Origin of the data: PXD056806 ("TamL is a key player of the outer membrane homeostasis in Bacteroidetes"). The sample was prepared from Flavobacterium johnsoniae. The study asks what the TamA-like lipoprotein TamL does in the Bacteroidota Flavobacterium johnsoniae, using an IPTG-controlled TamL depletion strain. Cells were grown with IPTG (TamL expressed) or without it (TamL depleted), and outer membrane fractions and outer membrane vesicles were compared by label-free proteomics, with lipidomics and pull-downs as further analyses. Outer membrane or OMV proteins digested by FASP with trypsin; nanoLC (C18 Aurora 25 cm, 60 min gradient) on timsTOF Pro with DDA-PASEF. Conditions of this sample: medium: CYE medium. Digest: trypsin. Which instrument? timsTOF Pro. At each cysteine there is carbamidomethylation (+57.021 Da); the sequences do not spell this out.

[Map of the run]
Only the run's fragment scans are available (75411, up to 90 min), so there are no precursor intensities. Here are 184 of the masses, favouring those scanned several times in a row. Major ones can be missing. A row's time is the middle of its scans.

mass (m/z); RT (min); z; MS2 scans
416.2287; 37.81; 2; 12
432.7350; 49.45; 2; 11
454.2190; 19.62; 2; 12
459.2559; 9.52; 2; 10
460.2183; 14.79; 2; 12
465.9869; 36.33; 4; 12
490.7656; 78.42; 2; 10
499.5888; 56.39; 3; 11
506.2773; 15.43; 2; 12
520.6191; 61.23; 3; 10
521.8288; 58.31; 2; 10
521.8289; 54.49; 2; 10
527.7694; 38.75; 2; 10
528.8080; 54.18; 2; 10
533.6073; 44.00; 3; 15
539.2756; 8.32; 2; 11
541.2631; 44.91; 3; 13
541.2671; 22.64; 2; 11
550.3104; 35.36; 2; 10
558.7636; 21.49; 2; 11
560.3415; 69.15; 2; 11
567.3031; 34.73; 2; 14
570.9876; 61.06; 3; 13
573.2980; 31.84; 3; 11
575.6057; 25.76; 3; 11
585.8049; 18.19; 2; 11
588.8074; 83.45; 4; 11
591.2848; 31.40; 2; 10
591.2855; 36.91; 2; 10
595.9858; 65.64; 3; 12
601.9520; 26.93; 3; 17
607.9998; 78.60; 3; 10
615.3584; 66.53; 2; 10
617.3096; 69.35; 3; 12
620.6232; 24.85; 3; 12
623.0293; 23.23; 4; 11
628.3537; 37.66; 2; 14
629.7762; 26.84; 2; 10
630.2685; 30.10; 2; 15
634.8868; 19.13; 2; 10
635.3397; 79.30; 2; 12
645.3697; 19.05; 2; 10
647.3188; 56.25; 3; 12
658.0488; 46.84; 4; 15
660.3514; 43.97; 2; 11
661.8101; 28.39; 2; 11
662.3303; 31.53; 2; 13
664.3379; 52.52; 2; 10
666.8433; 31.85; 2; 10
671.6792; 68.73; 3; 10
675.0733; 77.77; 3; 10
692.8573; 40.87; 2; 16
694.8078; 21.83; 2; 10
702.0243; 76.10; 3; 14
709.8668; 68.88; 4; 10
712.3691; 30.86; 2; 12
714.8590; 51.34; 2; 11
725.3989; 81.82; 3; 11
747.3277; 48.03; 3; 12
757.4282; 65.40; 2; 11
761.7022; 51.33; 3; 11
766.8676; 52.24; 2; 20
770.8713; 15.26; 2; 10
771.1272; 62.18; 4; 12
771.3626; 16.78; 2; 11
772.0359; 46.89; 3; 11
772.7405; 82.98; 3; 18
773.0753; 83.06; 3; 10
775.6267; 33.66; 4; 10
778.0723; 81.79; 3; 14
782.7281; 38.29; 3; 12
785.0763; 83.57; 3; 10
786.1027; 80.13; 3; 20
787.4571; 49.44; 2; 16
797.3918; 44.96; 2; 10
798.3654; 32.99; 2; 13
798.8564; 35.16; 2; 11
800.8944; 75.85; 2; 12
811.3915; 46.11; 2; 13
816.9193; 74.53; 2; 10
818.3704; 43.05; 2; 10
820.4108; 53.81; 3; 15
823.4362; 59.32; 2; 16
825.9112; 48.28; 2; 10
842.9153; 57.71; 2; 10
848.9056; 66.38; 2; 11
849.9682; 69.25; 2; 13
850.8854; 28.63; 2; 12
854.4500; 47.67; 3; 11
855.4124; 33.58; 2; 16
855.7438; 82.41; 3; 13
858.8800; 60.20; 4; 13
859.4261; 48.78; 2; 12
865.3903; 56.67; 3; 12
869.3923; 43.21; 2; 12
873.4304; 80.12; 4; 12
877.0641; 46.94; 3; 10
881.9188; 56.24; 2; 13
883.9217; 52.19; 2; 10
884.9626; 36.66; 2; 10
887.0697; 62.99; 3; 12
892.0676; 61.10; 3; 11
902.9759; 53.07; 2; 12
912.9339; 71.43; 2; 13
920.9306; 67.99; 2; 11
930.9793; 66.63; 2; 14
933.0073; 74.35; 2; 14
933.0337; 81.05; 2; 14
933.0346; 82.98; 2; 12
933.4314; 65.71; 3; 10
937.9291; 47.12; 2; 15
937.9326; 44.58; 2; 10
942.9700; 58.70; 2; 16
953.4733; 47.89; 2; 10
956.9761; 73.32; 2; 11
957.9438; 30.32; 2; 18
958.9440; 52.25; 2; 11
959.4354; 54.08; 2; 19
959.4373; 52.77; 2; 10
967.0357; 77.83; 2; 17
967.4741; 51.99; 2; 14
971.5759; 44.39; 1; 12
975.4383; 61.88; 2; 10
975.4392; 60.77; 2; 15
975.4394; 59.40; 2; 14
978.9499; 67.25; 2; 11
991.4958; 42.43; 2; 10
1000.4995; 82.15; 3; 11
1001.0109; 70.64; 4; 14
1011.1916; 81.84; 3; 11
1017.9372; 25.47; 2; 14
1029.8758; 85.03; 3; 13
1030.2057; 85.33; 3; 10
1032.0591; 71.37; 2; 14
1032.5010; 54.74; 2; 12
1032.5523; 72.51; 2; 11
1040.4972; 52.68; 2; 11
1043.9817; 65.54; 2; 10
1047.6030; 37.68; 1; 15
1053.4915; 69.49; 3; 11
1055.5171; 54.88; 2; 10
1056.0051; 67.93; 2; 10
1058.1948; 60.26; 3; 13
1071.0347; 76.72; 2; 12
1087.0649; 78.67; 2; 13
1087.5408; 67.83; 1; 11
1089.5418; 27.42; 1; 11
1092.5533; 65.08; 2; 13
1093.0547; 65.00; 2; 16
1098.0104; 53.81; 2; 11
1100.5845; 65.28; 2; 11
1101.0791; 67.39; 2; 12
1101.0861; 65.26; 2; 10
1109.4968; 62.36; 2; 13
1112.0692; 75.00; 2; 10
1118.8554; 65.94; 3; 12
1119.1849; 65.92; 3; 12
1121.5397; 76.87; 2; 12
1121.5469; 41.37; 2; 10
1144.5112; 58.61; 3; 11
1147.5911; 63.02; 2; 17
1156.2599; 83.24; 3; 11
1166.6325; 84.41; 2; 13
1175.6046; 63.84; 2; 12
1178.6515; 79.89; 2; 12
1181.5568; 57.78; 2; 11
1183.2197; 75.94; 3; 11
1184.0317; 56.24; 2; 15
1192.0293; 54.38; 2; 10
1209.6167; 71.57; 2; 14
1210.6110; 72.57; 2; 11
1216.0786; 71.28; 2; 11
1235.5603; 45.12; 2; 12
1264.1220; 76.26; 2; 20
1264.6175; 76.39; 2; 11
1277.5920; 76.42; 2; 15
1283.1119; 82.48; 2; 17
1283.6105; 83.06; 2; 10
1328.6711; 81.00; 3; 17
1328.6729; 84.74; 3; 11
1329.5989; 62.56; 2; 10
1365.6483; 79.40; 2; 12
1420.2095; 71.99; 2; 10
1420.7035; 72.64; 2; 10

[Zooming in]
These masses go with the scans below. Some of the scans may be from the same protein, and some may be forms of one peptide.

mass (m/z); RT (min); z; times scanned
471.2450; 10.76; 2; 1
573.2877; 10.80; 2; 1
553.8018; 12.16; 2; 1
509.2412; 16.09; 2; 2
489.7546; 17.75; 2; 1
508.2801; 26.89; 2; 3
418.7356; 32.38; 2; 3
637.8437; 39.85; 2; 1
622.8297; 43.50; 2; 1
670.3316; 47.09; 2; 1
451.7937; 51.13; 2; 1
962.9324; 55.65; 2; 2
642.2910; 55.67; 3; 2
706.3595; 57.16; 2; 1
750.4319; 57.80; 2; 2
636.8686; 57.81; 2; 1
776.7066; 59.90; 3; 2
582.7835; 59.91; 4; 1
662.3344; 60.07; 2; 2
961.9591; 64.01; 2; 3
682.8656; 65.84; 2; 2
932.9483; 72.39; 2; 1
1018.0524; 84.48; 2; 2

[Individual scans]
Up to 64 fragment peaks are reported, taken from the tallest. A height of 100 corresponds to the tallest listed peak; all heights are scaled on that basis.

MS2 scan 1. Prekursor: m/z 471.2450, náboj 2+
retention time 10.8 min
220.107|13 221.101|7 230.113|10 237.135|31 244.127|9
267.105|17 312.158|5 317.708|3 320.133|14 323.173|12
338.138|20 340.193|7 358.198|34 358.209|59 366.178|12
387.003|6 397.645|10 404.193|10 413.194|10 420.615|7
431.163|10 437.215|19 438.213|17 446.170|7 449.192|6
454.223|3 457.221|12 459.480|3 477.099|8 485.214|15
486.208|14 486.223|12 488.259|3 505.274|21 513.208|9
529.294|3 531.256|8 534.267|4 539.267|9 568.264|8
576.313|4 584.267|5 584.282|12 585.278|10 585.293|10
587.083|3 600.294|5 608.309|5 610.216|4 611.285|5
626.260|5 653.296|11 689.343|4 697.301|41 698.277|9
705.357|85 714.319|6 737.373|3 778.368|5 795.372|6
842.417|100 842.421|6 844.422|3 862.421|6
Ions assigned: 358.21 y3, 505.27 y4, 576.31 y5, 705.36 y6, 842.42 y7, 237.14 b2, 366.18 b3, 437.22 b4, 584.28 b5, 795.37 b7, 244.13 y2-NH3, 413.19 y7-NH3++, 485.21 int. HEAF
Interpretation: VHEAFPNK [very strong]
From: Candidate beta-glycosidase Glycoside hydrolase family 30 (Fjoh_1563, A5FJM1)

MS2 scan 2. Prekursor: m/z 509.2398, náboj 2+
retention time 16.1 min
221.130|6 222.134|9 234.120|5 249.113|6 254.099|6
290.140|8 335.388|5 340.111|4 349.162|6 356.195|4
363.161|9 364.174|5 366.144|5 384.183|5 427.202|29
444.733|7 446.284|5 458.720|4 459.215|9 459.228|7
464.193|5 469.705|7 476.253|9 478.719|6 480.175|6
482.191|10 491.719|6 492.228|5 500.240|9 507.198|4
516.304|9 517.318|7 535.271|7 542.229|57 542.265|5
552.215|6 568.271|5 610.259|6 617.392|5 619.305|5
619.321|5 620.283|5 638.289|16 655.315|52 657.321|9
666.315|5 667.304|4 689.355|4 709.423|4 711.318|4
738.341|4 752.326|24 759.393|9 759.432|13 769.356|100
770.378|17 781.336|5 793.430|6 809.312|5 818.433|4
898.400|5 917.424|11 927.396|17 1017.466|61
Ions assigned: 427.20 y3, 542.23 y4, 655.32 y5, 769.36 y6, 458.72 y7++, 363.16 b3, 476.25 b4, 638.29 y5-NH3, 752.33 y6-NH3, 898.40 y7-H2O, 459.23 b4-NH3, 711.32 b6-NH3, 221.13 a2, 500.24 p-H2O++, 1017.47 p
Interpretation: TFNIDHDR [very strong]
From: Candidate beta-glycosidase Glycoside hydrolase family 30 (Fjoh_1563, A5FJM1)

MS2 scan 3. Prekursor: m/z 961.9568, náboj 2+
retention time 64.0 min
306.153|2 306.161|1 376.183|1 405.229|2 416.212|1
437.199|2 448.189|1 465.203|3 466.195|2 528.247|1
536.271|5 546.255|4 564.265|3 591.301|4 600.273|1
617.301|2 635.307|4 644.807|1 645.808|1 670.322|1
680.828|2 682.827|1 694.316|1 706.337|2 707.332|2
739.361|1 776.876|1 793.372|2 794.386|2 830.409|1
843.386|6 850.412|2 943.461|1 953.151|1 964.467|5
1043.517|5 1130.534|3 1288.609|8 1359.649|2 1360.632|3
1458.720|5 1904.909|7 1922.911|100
Ions assigned: 306.16 y2, 405.23 y3, 591.30 y4, 706.34 y5, 843.39 y6, 1043.52 y8, 1130.53 y9, 1288.61 y11, 644.81 y11++, 1359.65 y12, 1458.72 y13, 794.39 y14++, 465.20 b4, 564.27 b5, 635.31 b6, 793.37 b8, 546.26 b5-H2O, 617.30 b6-H2O, 536.27 a5, 1922.91 p
Interpretation: STFEVAGTSTVHDWVMR [very strong]
From: YceI-like domain-containing protein (SAMN05444388_101122, A0A1M5FVA0)

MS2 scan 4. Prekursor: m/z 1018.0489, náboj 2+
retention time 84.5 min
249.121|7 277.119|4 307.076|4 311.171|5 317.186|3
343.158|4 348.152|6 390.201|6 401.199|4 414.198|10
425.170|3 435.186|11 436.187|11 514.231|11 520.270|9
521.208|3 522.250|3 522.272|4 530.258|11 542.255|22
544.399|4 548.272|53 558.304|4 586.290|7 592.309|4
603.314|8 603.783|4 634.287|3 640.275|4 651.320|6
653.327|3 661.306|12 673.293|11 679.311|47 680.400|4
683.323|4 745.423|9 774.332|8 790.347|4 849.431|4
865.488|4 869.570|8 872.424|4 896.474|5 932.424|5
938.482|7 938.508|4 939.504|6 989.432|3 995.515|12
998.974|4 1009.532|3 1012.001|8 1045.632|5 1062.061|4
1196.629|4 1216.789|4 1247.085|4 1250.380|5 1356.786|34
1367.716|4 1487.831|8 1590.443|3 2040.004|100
Ions assigned: 869.57 y8, 1356.79 y12, 1487.83 y13, 865.49 y15++, 435.19 b4, 548.27 b5, 679.31 b6, 530.26 b5-H2O, 661.31 b6-H2O, 651.32 a6, 1009.53 p-NH3++, 348.15 int. AFE, 390.20 int. FEI
Interpretation: SAFEIMPFENNLVVLALK [strong]
From: 5'-Nucleotidase domain protein (Fjoh_3472, A5FE84)

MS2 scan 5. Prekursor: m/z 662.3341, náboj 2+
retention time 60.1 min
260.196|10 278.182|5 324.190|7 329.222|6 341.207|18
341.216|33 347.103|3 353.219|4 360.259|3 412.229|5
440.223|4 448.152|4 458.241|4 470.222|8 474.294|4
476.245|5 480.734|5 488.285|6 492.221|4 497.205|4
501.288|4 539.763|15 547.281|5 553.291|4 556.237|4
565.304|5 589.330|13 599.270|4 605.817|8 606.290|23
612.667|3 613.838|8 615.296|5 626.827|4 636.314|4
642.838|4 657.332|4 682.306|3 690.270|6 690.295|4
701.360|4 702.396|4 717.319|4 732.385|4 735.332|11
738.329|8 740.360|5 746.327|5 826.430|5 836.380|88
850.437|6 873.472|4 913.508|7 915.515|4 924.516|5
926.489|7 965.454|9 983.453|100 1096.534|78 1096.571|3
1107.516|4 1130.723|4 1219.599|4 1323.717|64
Ions assigned: 606.29 y5, 735.33 y6, 836.38 y7, 983.45 y8, 492.22 y8++, 1096.53 y9, 341.22 b3, 488.29 b4, 589.33 b5, 717.32 y6-H2O, 539.76 y9-H2O++, 324.19 b3-NH3, 701.36 b6-NH3, 347.10 int. EGC, 448.15 int. TEGC
Interpretation: NLLFTEGCIEK [very strong]
From: Candidate beta-glycosidase Glycoside hydrolase family 30 (Fjoh_1563, A5FJM1)

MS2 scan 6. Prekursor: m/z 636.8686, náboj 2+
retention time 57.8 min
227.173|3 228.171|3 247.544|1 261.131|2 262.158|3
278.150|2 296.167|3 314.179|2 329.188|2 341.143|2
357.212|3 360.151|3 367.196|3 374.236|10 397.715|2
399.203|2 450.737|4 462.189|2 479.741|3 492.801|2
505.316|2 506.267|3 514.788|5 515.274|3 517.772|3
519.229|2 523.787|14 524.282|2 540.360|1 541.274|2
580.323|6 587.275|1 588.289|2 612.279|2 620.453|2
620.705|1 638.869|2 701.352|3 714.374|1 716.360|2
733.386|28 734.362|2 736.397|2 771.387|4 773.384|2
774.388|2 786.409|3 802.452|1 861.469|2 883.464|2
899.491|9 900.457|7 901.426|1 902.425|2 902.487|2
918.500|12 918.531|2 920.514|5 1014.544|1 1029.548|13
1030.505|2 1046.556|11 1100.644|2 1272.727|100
Ions assigned: 374.24 y3, 733.39 y6, 367.20 y6++, 861.47 y7, 918.50 y8, 1046.56 y9, 523.79 y9++, 580.32 y10++, 227.17 b2, 899.49 b8, 357.21 y3-NH3, 716.36 y6-NH3, 1029.55 y9-NH3, 514.79 y9-H2O++, 515.27 y9-NH3++, 1272.73 p, 314.18 int. QGK, 360.15 int. PFD, 587.28 int. PFDIN
Interpretation: LIQGKPFDINK [very strong]
From: 5'-Nucleotidase domain protein (Fjoh_3472, A5FE84)

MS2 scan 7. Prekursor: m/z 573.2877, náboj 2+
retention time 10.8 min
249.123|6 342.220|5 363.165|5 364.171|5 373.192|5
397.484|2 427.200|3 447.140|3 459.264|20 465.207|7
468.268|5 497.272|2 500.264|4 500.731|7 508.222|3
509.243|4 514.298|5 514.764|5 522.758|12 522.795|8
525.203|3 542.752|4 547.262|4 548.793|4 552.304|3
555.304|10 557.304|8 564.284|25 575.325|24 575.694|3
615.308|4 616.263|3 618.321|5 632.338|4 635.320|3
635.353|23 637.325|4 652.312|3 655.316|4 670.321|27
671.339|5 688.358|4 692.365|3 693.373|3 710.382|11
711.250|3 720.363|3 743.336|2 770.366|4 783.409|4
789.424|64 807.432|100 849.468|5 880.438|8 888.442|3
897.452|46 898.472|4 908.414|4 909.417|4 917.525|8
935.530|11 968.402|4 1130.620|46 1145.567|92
Relative to scan 2, the neutral mass is about 128.10 Da heavier. Shared peaks include scan 2's b3. Shifted by that mass, divided by the ion's charge: scan 2's y3 to 555.30 (y4 here), y4 to 670.32 (y5 here), y5 to 783.41 (y6 here), y6 to 897.45 (y7 here), y7++ to 522.76 (y8++ here).
Ions assigned: 555.30 y4, 670.32 y5, 783.41 y6, 897.45 y7, 522.76 y8++, 249.12 b2, 363.17 b3, 652.31 y5-H2O, 564.28 p-H2O++, 1145.57 p
Interpretation: TFNIDHDRK [very strong]
From: Candidate beta-glycosidase Glycoside hydrolase family 30 (Fjoh_1563, A5FJM1)

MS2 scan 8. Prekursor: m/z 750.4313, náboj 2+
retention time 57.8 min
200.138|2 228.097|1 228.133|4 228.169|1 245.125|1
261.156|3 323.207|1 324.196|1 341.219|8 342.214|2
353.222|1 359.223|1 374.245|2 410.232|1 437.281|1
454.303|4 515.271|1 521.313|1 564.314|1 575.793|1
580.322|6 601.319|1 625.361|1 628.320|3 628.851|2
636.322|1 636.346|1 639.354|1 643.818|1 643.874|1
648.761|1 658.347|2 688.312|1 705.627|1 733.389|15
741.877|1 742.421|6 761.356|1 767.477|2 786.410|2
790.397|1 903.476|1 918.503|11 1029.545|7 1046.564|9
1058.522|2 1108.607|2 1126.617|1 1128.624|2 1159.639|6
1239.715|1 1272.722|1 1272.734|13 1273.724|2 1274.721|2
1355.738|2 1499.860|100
Against scan 6, this peptide measures about 227.13 Da heavier. Recurring here: that scan's y3, y6, y8, y9 and y10++. Moved by the same mass: scan 6's b2 to 454.30 (b4 here), b8 to 1126.62 (b10 here).
Ions assigned: 261.16 y2, 374.25 y3, 733.39 y6, 918.50 y8, 1046.56 y9, 1159.64 y10, 580.32 y10++, 1272.73 y11, 228.13 b2, 341.22 b3, 454.30 b4, 767.48 b7, 1126.62 b10, 1239.72 b11, 1029.55 y9-NH3, 515.27 y9-NH3++, 323.21 b3-H2O, 324.20 b3-NH3, 437.28 b4-NH3, 1108.61 b10-H2O, 200.14 a2, 1499.86 p
Interpretation: NILIQGKPFDINK [very strong]
From: 5'-Nucleotidase domain protein (Fjoh_3472, A5FE84)

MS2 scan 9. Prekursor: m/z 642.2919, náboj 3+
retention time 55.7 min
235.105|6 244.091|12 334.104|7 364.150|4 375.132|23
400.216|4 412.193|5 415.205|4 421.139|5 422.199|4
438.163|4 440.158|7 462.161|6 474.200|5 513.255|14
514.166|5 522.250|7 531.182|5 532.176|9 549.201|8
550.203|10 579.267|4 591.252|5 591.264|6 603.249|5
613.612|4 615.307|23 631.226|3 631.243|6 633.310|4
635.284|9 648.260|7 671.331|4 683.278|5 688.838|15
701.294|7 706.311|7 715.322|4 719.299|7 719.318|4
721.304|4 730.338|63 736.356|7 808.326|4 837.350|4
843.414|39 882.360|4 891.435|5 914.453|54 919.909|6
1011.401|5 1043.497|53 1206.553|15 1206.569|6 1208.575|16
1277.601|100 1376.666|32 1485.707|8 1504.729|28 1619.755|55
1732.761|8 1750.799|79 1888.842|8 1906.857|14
Ions assigned: 615.31 y5, 730.34 y6, 843.41 y7, 914.45 y8, 1043.50 y9, 522.25 y9++, 1206.57 y10, 1277.60 y11, 1376.67 y12, 688.84 y12++, 1504.73 y13, 1619.76 y14, 1750.80 y15, 421.14 b4, 549.20 b5, 648.26 b6, 719.30 b7, 882.36 b8, 1011.40 b9, 513.26 y9-H2O++, 1732.76 y15-H2O, 531.18 b5-H2O, 532.18 b5-NH3, 631.24 b6-NH3, 701.29 b7-H2O, 235.11 int. AY, 244.09 int. DQ, 334.10 int. SMD, 364.15 int. AYE, 375.13 int. MDQ, 462.16 int. SMDQ, 474.20 int. MDQV
Interpretation: SSMDQVAYEALDTETHK [very strong]
From: YceI-like domain-containing protein (SAMN05444388_101122, A0A1M5FVA0)

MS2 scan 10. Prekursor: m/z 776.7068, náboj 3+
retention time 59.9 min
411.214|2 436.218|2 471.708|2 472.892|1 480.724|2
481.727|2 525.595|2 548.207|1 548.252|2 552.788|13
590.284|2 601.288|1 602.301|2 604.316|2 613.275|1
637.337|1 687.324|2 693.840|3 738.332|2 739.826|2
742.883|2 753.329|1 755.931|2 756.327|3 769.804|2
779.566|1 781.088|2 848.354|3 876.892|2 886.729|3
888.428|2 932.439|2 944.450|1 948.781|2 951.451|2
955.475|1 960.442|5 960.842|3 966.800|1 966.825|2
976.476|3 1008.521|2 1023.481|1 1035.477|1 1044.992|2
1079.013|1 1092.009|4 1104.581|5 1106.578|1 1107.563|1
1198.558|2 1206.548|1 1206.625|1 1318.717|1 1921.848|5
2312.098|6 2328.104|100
Ions assigned: 1104.58 y9, 552.79 y9++, 687.32 b5, 960.44 b7, 480.72 b7++, 1921.85 b15, 1092.01 y17-NH3++, 471.71 b7-H2O++, 1206.55 b9-H2O, 932.44 a7, 2328.10 p
Interpretation: QRWESCIYTPEAERDFLK [weak]
From: Candidate beta-glycosidase Glycoside hydrolase family 30 (Fjoh_1563, A5FJM1), if the peptide is right

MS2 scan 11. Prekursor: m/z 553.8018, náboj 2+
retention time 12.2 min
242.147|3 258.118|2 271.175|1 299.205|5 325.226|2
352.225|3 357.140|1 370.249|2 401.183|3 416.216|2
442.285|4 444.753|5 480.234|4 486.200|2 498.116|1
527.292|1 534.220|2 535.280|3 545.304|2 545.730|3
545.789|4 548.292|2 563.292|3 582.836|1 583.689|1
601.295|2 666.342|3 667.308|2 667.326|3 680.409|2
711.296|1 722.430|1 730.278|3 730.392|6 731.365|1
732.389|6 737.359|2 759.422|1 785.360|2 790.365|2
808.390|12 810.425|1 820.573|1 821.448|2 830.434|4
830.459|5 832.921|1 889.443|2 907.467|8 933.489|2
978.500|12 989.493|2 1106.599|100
Ions assigned: 535.28 y5, 737.36 y7, 808.39 y8, 907.47 y9, 978.50 y10, 299.21 b3, 370.25 b4, 889.44 y9-H2O, 1106.60 p
Interpretation: KAVAAMSSVSR [very strong]
From: Beta-ketoacyl-[acyl-carrier-protein] synthase III (fabH, A5FEX0)

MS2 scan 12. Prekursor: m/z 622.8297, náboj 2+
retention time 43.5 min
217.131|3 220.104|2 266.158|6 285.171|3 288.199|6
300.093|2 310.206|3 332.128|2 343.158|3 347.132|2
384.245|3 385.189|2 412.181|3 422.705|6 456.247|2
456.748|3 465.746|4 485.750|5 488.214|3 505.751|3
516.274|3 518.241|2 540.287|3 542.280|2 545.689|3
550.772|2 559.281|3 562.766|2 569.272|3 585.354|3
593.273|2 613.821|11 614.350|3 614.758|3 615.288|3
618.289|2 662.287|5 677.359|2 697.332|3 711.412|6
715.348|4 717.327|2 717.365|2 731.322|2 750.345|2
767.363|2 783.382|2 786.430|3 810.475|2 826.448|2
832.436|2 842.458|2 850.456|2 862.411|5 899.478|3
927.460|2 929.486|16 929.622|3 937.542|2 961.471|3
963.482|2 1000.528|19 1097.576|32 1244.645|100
Ions assigned: 711.41 y6, 842.46 y7, 929.49 y8, 1000.53 y9, 1097.58 y10, 662.29 b6, 862.41 b8, 961.47 b9, 266.16 y2-H2O, 456.25 y8-H2O++, 540.29 y10-H2O++, 385.19 b4-H2O, 731.32 b7-H2O, 217.13 a2, 613.82 p-H2O++, 1244.65 p
Interpretation: FPASMQSIVHK [very strong]
From: Beta-ketoacyl-[acyl-carrier-protein] synthase III (fabH, A5FEX0)

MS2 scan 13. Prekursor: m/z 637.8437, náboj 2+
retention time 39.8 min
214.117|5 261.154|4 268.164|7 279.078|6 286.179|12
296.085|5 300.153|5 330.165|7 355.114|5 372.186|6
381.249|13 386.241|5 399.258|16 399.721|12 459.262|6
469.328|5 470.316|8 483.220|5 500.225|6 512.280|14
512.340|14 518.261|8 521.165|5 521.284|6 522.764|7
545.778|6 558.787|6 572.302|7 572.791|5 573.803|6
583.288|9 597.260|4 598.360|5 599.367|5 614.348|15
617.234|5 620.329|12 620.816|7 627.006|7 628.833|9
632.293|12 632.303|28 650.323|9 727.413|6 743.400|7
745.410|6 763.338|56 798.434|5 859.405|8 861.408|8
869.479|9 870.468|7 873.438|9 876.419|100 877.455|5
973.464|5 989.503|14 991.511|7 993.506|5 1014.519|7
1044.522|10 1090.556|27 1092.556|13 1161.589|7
Ions assigned: 261.15 y2, 518.26 y4, 632.30 y5, 763.34 y6, 876.42 y7, 989.50 y8, 1090.56 y9, 545.78 y9++, 1161.59 y10, 286.18 b3, 399.26 b4, 512.34 b5, 1014.52 b9, 372.19 y3-H2O, 859.41 y7-NH3, 572.79 y10-NH3++, 268.16 b3-H2O, 381.25 b4-H2O, 628.83 p-H2O++, 459.26 int. TIIM
Interpretation: IATIIMNQENK [very strong]
From: Candidate beta-glycosidase Glycoside hydrolase family 30 (Fjoh_1563, A5FJM1)
Looks chimeric with: KAVVAEEAAATEEVEAAPK, 3+, precursor 638.33. Ions: 386.24 y4, 614.35 y6, 798.43 b8, 1044.52 y10

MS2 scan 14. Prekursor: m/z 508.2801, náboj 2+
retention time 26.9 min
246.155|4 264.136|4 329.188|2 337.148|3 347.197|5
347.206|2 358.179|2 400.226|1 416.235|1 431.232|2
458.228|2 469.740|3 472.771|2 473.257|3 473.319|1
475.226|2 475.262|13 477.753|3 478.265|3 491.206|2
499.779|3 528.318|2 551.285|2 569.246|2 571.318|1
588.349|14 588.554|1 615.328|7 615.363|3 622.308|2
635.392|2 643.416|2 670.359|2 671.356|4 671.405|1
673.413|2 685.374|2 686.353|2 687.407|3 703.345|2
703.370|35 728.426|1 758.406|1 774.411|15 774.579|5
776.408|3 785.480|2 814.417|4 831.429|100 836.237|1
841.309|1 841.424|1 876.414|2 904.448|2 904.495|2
Ions assigned: 246.16 y2, 347.21 y3, 475.26 y4, 588.35 y5, 703.37 y6, 774.41 y7, 831.43 y8, 329.19 y3-H2O, 458.23 y4-NH3, 571.32 y5-NH3, 685.37 y6-H2O, 686.35 y6-NH3, 814.42 y8-NH3
Interpretation: ALGADLQTAR [very strong]
From: Solute:Na+ symporter, SSS family (SAMN05444388_101837, A0A1M5HFA0)

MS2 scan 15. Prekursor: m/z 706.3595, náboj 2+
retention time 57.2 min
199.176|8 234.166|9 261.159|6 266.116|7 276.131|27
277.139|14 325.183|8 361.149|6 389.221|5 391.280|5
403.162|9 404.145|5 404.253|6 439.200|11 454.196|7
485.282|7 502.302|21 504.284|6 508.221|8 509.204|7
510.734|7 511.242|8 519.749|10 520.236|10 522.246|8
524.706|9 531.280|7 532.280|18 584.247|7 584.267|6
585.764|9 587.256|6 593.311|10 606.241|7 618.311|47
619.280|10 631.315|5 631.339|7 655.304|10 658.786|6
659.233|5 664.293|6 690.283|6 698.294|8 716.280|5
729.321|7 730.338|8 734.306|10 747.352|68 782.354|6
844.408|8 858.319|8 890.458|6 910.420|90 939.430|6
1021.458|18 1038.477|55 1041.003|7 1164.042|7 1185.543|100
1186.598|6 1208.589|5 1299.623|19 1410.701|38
Ions assigned: 531.28 y5, 618.31 y6, 747.35 y7, 910.42 y8, 1038.48 y9, 519.75 y9++, 1185.54 y10, 502.30 b4, 1208.59 b10, 730.34 y7-NH3, 1021.46 y9-NH3, 510.73 y9-H2O++, 584.27 y10-H2O++, 485.28 b4-NH3, 261.16 int. LF, 389.22 int. LFQ, 439.20 int. FQY
Interpretation: LLFQYESPETGK [very strong]
From: Uncharacterized protein (Fjoh_2853, A5FFZ4)

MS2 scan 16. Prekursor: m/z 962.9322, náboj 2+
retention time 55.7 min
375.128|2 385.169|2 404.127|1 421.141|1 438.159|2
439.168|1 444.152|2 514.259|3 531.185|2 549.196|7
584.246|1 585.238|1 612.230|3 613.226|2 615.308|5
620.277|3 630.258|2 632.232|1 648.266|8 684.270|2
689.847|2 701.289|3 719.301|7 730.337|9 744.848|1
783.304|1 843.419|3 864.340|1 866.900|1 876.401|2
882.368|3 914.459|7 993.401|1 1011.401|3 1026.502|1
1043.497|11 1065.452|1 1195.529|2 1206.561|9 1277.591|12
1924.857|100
The same neutral mass as scan 9, at another charge and at about the same time. Shared peaks include that scan's b9, y5, y6, y7, y8, y9, y10 and y11.
Ions assigned: 514.26 y4, 615.31 y5, 730.34 y6, 843.42 y7, 914.46 y8, 1043.50 y9, 1206.56 y10, 1277.59 y11, 421.14 b4, 549.20 b5, 648.27 b6, 719.30 b7, 882.37 b8, 1011.40 b9, 1195.53 b11, 866.90 y15-H2O++, 531.19 b5-H2O, 630.26 b6-H2O, 701.29 b7-H2O, 993.40 b9-H2O, 1924.86 p
Interpretation: SSMDQVAYEALDTETHK [very strong]
From: YceI-like domain-containing protein (SAMN05444388_101122, A0A1M5FVA0)

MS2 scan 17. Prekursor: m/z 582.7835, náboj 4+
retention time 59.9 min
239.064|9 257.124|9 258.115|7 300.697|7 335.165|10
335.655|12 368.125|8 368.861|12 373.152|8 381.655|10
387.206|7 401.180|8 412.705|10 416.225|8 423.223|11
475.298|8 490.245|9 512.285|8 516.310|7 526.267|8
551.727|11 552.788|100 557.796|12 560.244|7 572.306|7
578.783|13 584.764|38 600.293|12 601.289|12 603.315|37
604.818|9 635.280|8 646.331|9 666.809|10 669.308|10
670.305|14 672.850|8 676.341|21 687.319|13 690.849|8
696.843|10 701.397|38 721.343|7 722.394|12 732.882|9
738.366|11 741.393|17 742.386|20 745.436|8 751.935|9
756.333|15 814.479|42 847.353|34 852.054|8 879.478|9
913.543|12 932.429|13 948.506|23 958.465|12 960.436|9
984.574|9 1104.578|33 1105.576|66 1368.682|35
Ions assigned: 1104.58 y9, 552.79 y9++, 368.86 y9+++, 603.32 y10++, 1368.68 y11, 741.39 y12++, 600.29 b4, 687.32 b5, 847.35 b6, 960.44 b7, 676.34 y11-NH3++, 732.88 y12-NH3++, 669.31 b5-H2O, 670.31 b5-NH3, 335.17 b5-H2O++, 335.66 b5-NH3++, 401.18 int. ERD
Interpretation: QRWESCIYTPEAERDFLK [strong]
From: Candidate beta-glycosidase Glycoside hydrolase family 30 (Fjoh_1563, A5FJM1)

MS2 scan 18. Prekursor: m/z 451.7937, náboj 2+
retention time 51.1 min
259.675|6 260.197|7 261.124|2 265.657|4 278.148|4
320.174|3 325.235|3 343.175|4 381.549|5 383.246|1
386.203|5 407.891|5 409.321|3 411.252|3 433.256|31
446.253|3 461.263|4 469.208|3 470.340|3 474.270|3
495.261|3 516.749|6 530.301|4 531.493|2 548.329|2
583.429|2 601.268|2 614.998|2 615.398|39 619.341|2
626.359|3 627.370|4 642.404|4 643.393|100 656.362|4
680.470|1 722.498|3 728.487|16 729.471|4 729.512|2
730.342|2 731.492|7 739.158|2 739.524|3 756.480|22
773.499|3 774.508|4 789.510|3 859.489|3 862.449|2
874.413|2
Ions assigned: 260.20 y2, 470.34 y4, 583.43 y5, 739.52 y6, 320.17 b2, 433.26 b3, 530.30 b4, 265.66 b4++, 643.39 b5, 756.48 b6, 722.50 y6-NH3, 626.36 b5-NH3, 615.40 a5, 728.49 a6
Interpretation: YRIPLIK [weak]; else YRIPLLK [weak]
From: Candidate beta-glycosidase Glycoside hydrolase family 30 (Fjoh_1563, A5FJM1)

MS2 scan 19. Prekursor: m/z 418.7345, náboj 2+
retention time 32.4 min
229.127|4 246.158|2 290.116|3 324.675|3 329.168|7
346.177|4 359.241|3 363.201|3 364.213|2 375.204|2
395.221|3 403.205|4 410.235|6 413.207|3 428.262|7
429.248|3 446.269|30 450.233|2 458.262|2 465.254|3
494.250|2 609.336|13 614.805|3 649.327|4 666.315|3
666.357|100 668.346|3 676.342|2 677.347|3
Ions assigned: 246.16 y2, 359.24 y3, 446.27 y4, 609.34 y5, 666.36 y6, 229.13 y2-NH3, 428.26 y4-H2O, 429.25 y4-NH3, 649.33 y6-NH3, 324.68 y6-H2O++
Interpretation: GIGYSLAR [very strong]
From: Candidate beta-glycosidase Glycoside hydrolase family 30 (Fjoh_1563, A5FJM1)

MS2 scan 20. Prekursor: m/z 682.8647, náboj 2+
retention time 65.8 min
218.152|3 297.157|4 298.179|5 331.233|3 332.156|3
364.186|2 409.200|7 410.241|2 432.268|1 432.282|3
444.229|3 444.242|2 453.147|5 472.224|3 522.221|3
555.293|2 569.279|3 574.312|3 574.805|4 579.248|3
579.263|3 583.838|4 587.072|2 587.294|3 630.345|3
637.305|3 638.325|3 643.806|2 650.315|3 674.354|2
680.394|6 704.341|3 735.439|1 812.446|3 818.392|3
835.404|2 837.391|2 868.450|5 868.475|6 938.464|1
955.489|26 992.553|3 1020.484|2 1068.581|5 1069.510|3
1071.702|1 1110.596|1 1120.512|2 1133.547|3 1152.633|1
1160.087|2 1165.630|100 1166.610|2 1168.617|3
Ions assigned: 218.15 y2, 331.23 y3, 432.28 y4, 680.39 y6, 868.45 y8, 955.49 y9, 1068.58 y10, 1165.63 y11, 297.16 b3, 410.24 b4, 938.46 y9-NH3, 574.31 y11-H2O++, 574.81 y11-NH3++, 674.35 p-NH3++, 298.18 int. PLS
Interpretation: AQPLSGMTFTIAK [very strong]
From: 5'-Nucleotidase domain protein (Fjoh_3472, A5FE84)

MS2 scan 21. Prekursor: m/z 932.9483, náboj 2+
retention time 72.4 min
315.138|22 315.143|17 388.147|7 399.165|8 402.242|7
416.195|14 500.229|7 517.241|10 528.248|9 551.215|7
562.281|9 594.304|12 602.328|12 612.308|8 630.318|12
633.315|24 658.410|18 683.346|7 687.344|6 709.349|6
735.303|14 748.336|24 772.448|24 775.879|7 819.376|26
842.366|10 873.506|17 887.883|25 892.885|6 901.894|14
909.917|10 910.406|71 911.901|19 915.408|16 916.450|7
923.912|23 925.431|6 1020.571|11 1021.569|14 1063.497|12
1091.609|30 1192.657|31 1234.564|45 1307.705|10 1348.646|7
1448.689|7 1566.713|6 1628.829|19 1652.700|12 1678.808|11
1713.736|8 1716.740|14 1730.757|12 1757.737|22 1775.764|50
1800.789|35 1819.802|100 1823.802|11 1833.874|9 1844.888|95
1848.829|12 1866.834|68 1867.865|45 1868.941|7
Ions assigned: 402.24 y3, 562.28 y4, 633.32 y5, 748.34 y6, 819.38 y7, 1063.50 y9, 1234.56 y11, 1448.69 y13, 315.14 b2, 416.20 b3, 517.24 b4, 630.32 b5, 687.34 b6, 399.17 b3-NH3, 612.31 b5-H2O, 915.41 b8-NH3, 602.33 a5
Interpretation: WQTTIGNMLADACVQR via the M+1 peak [very strong]
From: 5'-Nucleotidase domain protein (Fjoh_3472, A5FE84)

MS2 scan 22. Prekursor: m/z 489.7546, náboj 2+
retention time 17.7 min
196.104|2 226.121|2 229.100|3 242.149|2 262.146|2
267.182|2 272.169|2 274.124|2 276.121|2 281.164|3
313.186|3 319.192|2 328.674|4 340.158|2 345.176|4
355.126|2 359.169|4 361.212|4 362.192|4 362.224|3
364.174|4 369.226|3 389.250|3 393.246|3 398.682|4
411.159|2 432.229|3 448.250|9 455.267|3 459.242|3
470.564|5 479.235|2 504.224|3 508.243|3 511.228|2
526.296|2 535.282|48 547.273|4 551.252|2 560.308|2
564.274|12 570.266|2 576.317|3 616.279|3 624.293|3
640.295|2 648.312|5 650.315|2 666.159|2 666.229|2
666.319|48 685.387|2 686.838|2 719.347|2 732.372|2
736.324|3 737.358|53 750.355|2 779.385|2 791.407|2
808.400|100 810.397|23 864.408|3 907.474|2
Relative to scan 11, this peptide measures about 128.09 Da lighter. The peaks in common include that scan's y5, y7 and y8. Shifted by that mass: scan 11's b4 to 242.15 (b3 here).
Ions assigned: 448.25 y4, 535.28 y5, 666.32 y6, 737.36 y7, 808.40 y8, 242.15 b3, 313.19 b4, 648.31 y6-H2O, 719.35 y7-H2O
Interpretation: AVAAMSSVSR [very strong]
From: Beta-ketoacyl-[acyl-carrier-protein] synthase III (fabH, A5FEX0)

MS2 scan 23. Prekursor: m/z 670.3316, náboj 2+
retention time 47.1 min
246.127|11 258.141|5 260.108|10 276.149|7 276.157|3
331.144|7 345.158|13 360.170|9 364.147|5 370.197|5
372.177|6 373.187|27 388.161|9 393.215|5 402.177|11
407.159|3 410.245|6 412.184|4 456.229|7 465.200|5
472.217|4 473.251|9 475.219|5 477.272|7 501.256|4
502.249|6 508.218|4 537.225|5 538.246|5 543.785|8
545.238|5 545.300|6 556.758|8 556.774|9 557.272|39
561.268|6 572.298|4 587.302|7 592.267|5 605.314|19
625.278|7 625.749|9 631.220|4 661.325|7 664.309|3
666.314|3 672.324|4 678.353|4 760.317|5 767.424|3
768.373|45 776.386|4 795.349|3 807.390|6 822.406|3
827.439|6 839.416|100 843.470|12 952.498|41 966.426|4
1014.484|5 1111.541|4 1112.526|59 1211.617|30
Ions assigned: 276.16 y2, 605.31 y5, 768.37 y6, 839.42 y7, 952.50 y8, 1112.53 y9, 556.77 y9++, 1211.62 y10, 388.16 b4, 501.26 b5, 258.14 y2-H2O, 587.30 y5-H2O, 360.17 a4, 473.25 a5, 661.33 p-H2O++, 260.11 int. VC, 331.14 int. AVC, 345.16 int. CLA, 465.20 int. AYET
Interpretation: GAVCLAYETVEK [very strong]
From: Alanine dehydrogenase (SAMN05444388_102661, A0A1M5JRC5)

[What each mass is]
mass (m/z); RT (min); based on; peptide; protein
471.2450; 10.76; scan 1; VHEAFPNK; Candidate beta-glycosidase Glycoside hydrolase family 30 (A5FJM1)
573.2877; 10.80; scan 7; TFNIDHDRK; Candidate beta-glycosidase Glycoside hydrolase family 30 (A5FJM1)
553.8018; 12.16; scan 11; KAVAAMSSVSR; fabH
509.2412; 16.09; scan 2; TFNIDHDR; Candidate beta-glycosidase Glycoside hydrolase family 30 (A5FJM1)
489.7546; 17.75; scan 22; AVAAMSSVSR; fabH
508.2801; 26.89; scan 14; ALGADLQTAR; Solute:Na+ symporter, SSS family (A0A1M5HFA0)
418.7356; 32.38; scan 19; GIGYSLAR; Candidate beta-glycosidase Glycoside hydrolase family 30 (A5FJM1)
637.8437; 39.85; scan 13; IATIIMNQENK; Candidate beta-glycosidase Glycoside hydrolase family 30 (A5FJM1)
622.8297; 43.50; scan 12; FPASMQSIVHK; fabH
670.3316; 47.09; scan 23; GAVCLAYETVEK; Alanine dehydrogenase (A0A1M5JRC5)
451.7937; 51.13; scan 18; YRIPLIK (I or L uncertain); Candidate beta-glycosidase Glycoside hydrolase family 30 (A5FJM1)
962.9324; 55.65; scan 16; SSMDQVAYEALDTETHK; YceI-like domain-containing protein (A0A1M5FVA0)
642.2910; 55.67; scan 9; SSMDQVAYEALDTETHK; YceI-like domain-containing protein (A0A1M5FVA0)
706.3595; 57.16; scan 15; LLFQYESPETGK; Uncharacterized protein (A5FFZ4)
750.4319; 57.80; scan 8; NILIQGKPFDINK; 5'-Nucleotidase domain protein (A5FE84)
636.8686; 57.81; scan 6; LIQGKPFDINK; 5'-Nucleotidase domain protein (A5FE84)
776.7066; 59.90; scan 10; QRWESCIYTPEAERDFLK (uncertain); Candidate beta-glycosidase Glycoside hydrolase family 30 (A5FJM1), if the peptide is right
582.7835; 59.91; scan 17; QRWESCIYTPEAERDFLK; Candidate beta-glycosidase Glycoside hydrolase family 30 (A5FJM1)
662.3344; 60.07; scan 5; NLLFTEGCIEK; Candidate beta-glycosidase Glycoside hydrolase family 30 (A5FJM1)
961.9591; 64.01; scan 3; STFEVAGTSTVHDWVMR; YceI-like domain-containing protein (A0A1M5FVA0)
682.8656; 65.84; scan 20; AQPLSGMTFTIAK; 5'-Nucleotidase domain protein (A5FE84)
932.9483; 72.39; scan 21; WQTTIGNMLADACVQR via the M+1 peak; 5'-Nucleotidase domain protein (A5FE84)
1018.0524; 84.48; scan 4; SAFEIMPFENNLVVLALK; 5'-Nucleotidase domain protein (A5FE84)

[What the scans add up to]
- Scans 1, 2, 5, 7, 13, 17, 18 and 19: 8 peptides of Candidate beta-glycosidase Glycoside hydrolase family 30 (Fjoh_1563, A5FJM1). These scans cover residues 118-125, 150-165, 239-256, 325-343 and 450-460 of its 487 residues. Scan 10 may belong here too.
- Scans 3, 9 and 16: 2 peptides of YceI-like domain-containing protein (SAMN05444388_101122, A0A1M5FVA0). These scans cover residues 33-49 and 86-102 of its 187 residues.
- Scans 4, 6, 8, 20 and 21: 5 peptides of 5'-Nucleotidase domain protein (Fjoh_3472, A5FE84). These scans cover residues 86-101, 137-154, 171-183 and 189-201 of its 259 residues.
- Scans 11, 12 and 22: 3 peptides of Beta-ketoacyl-[acyl-carrier-protein] synthase III (fabH, A5FEX0). These scans cover residues 198-208 and 222-232 of its 348 residues.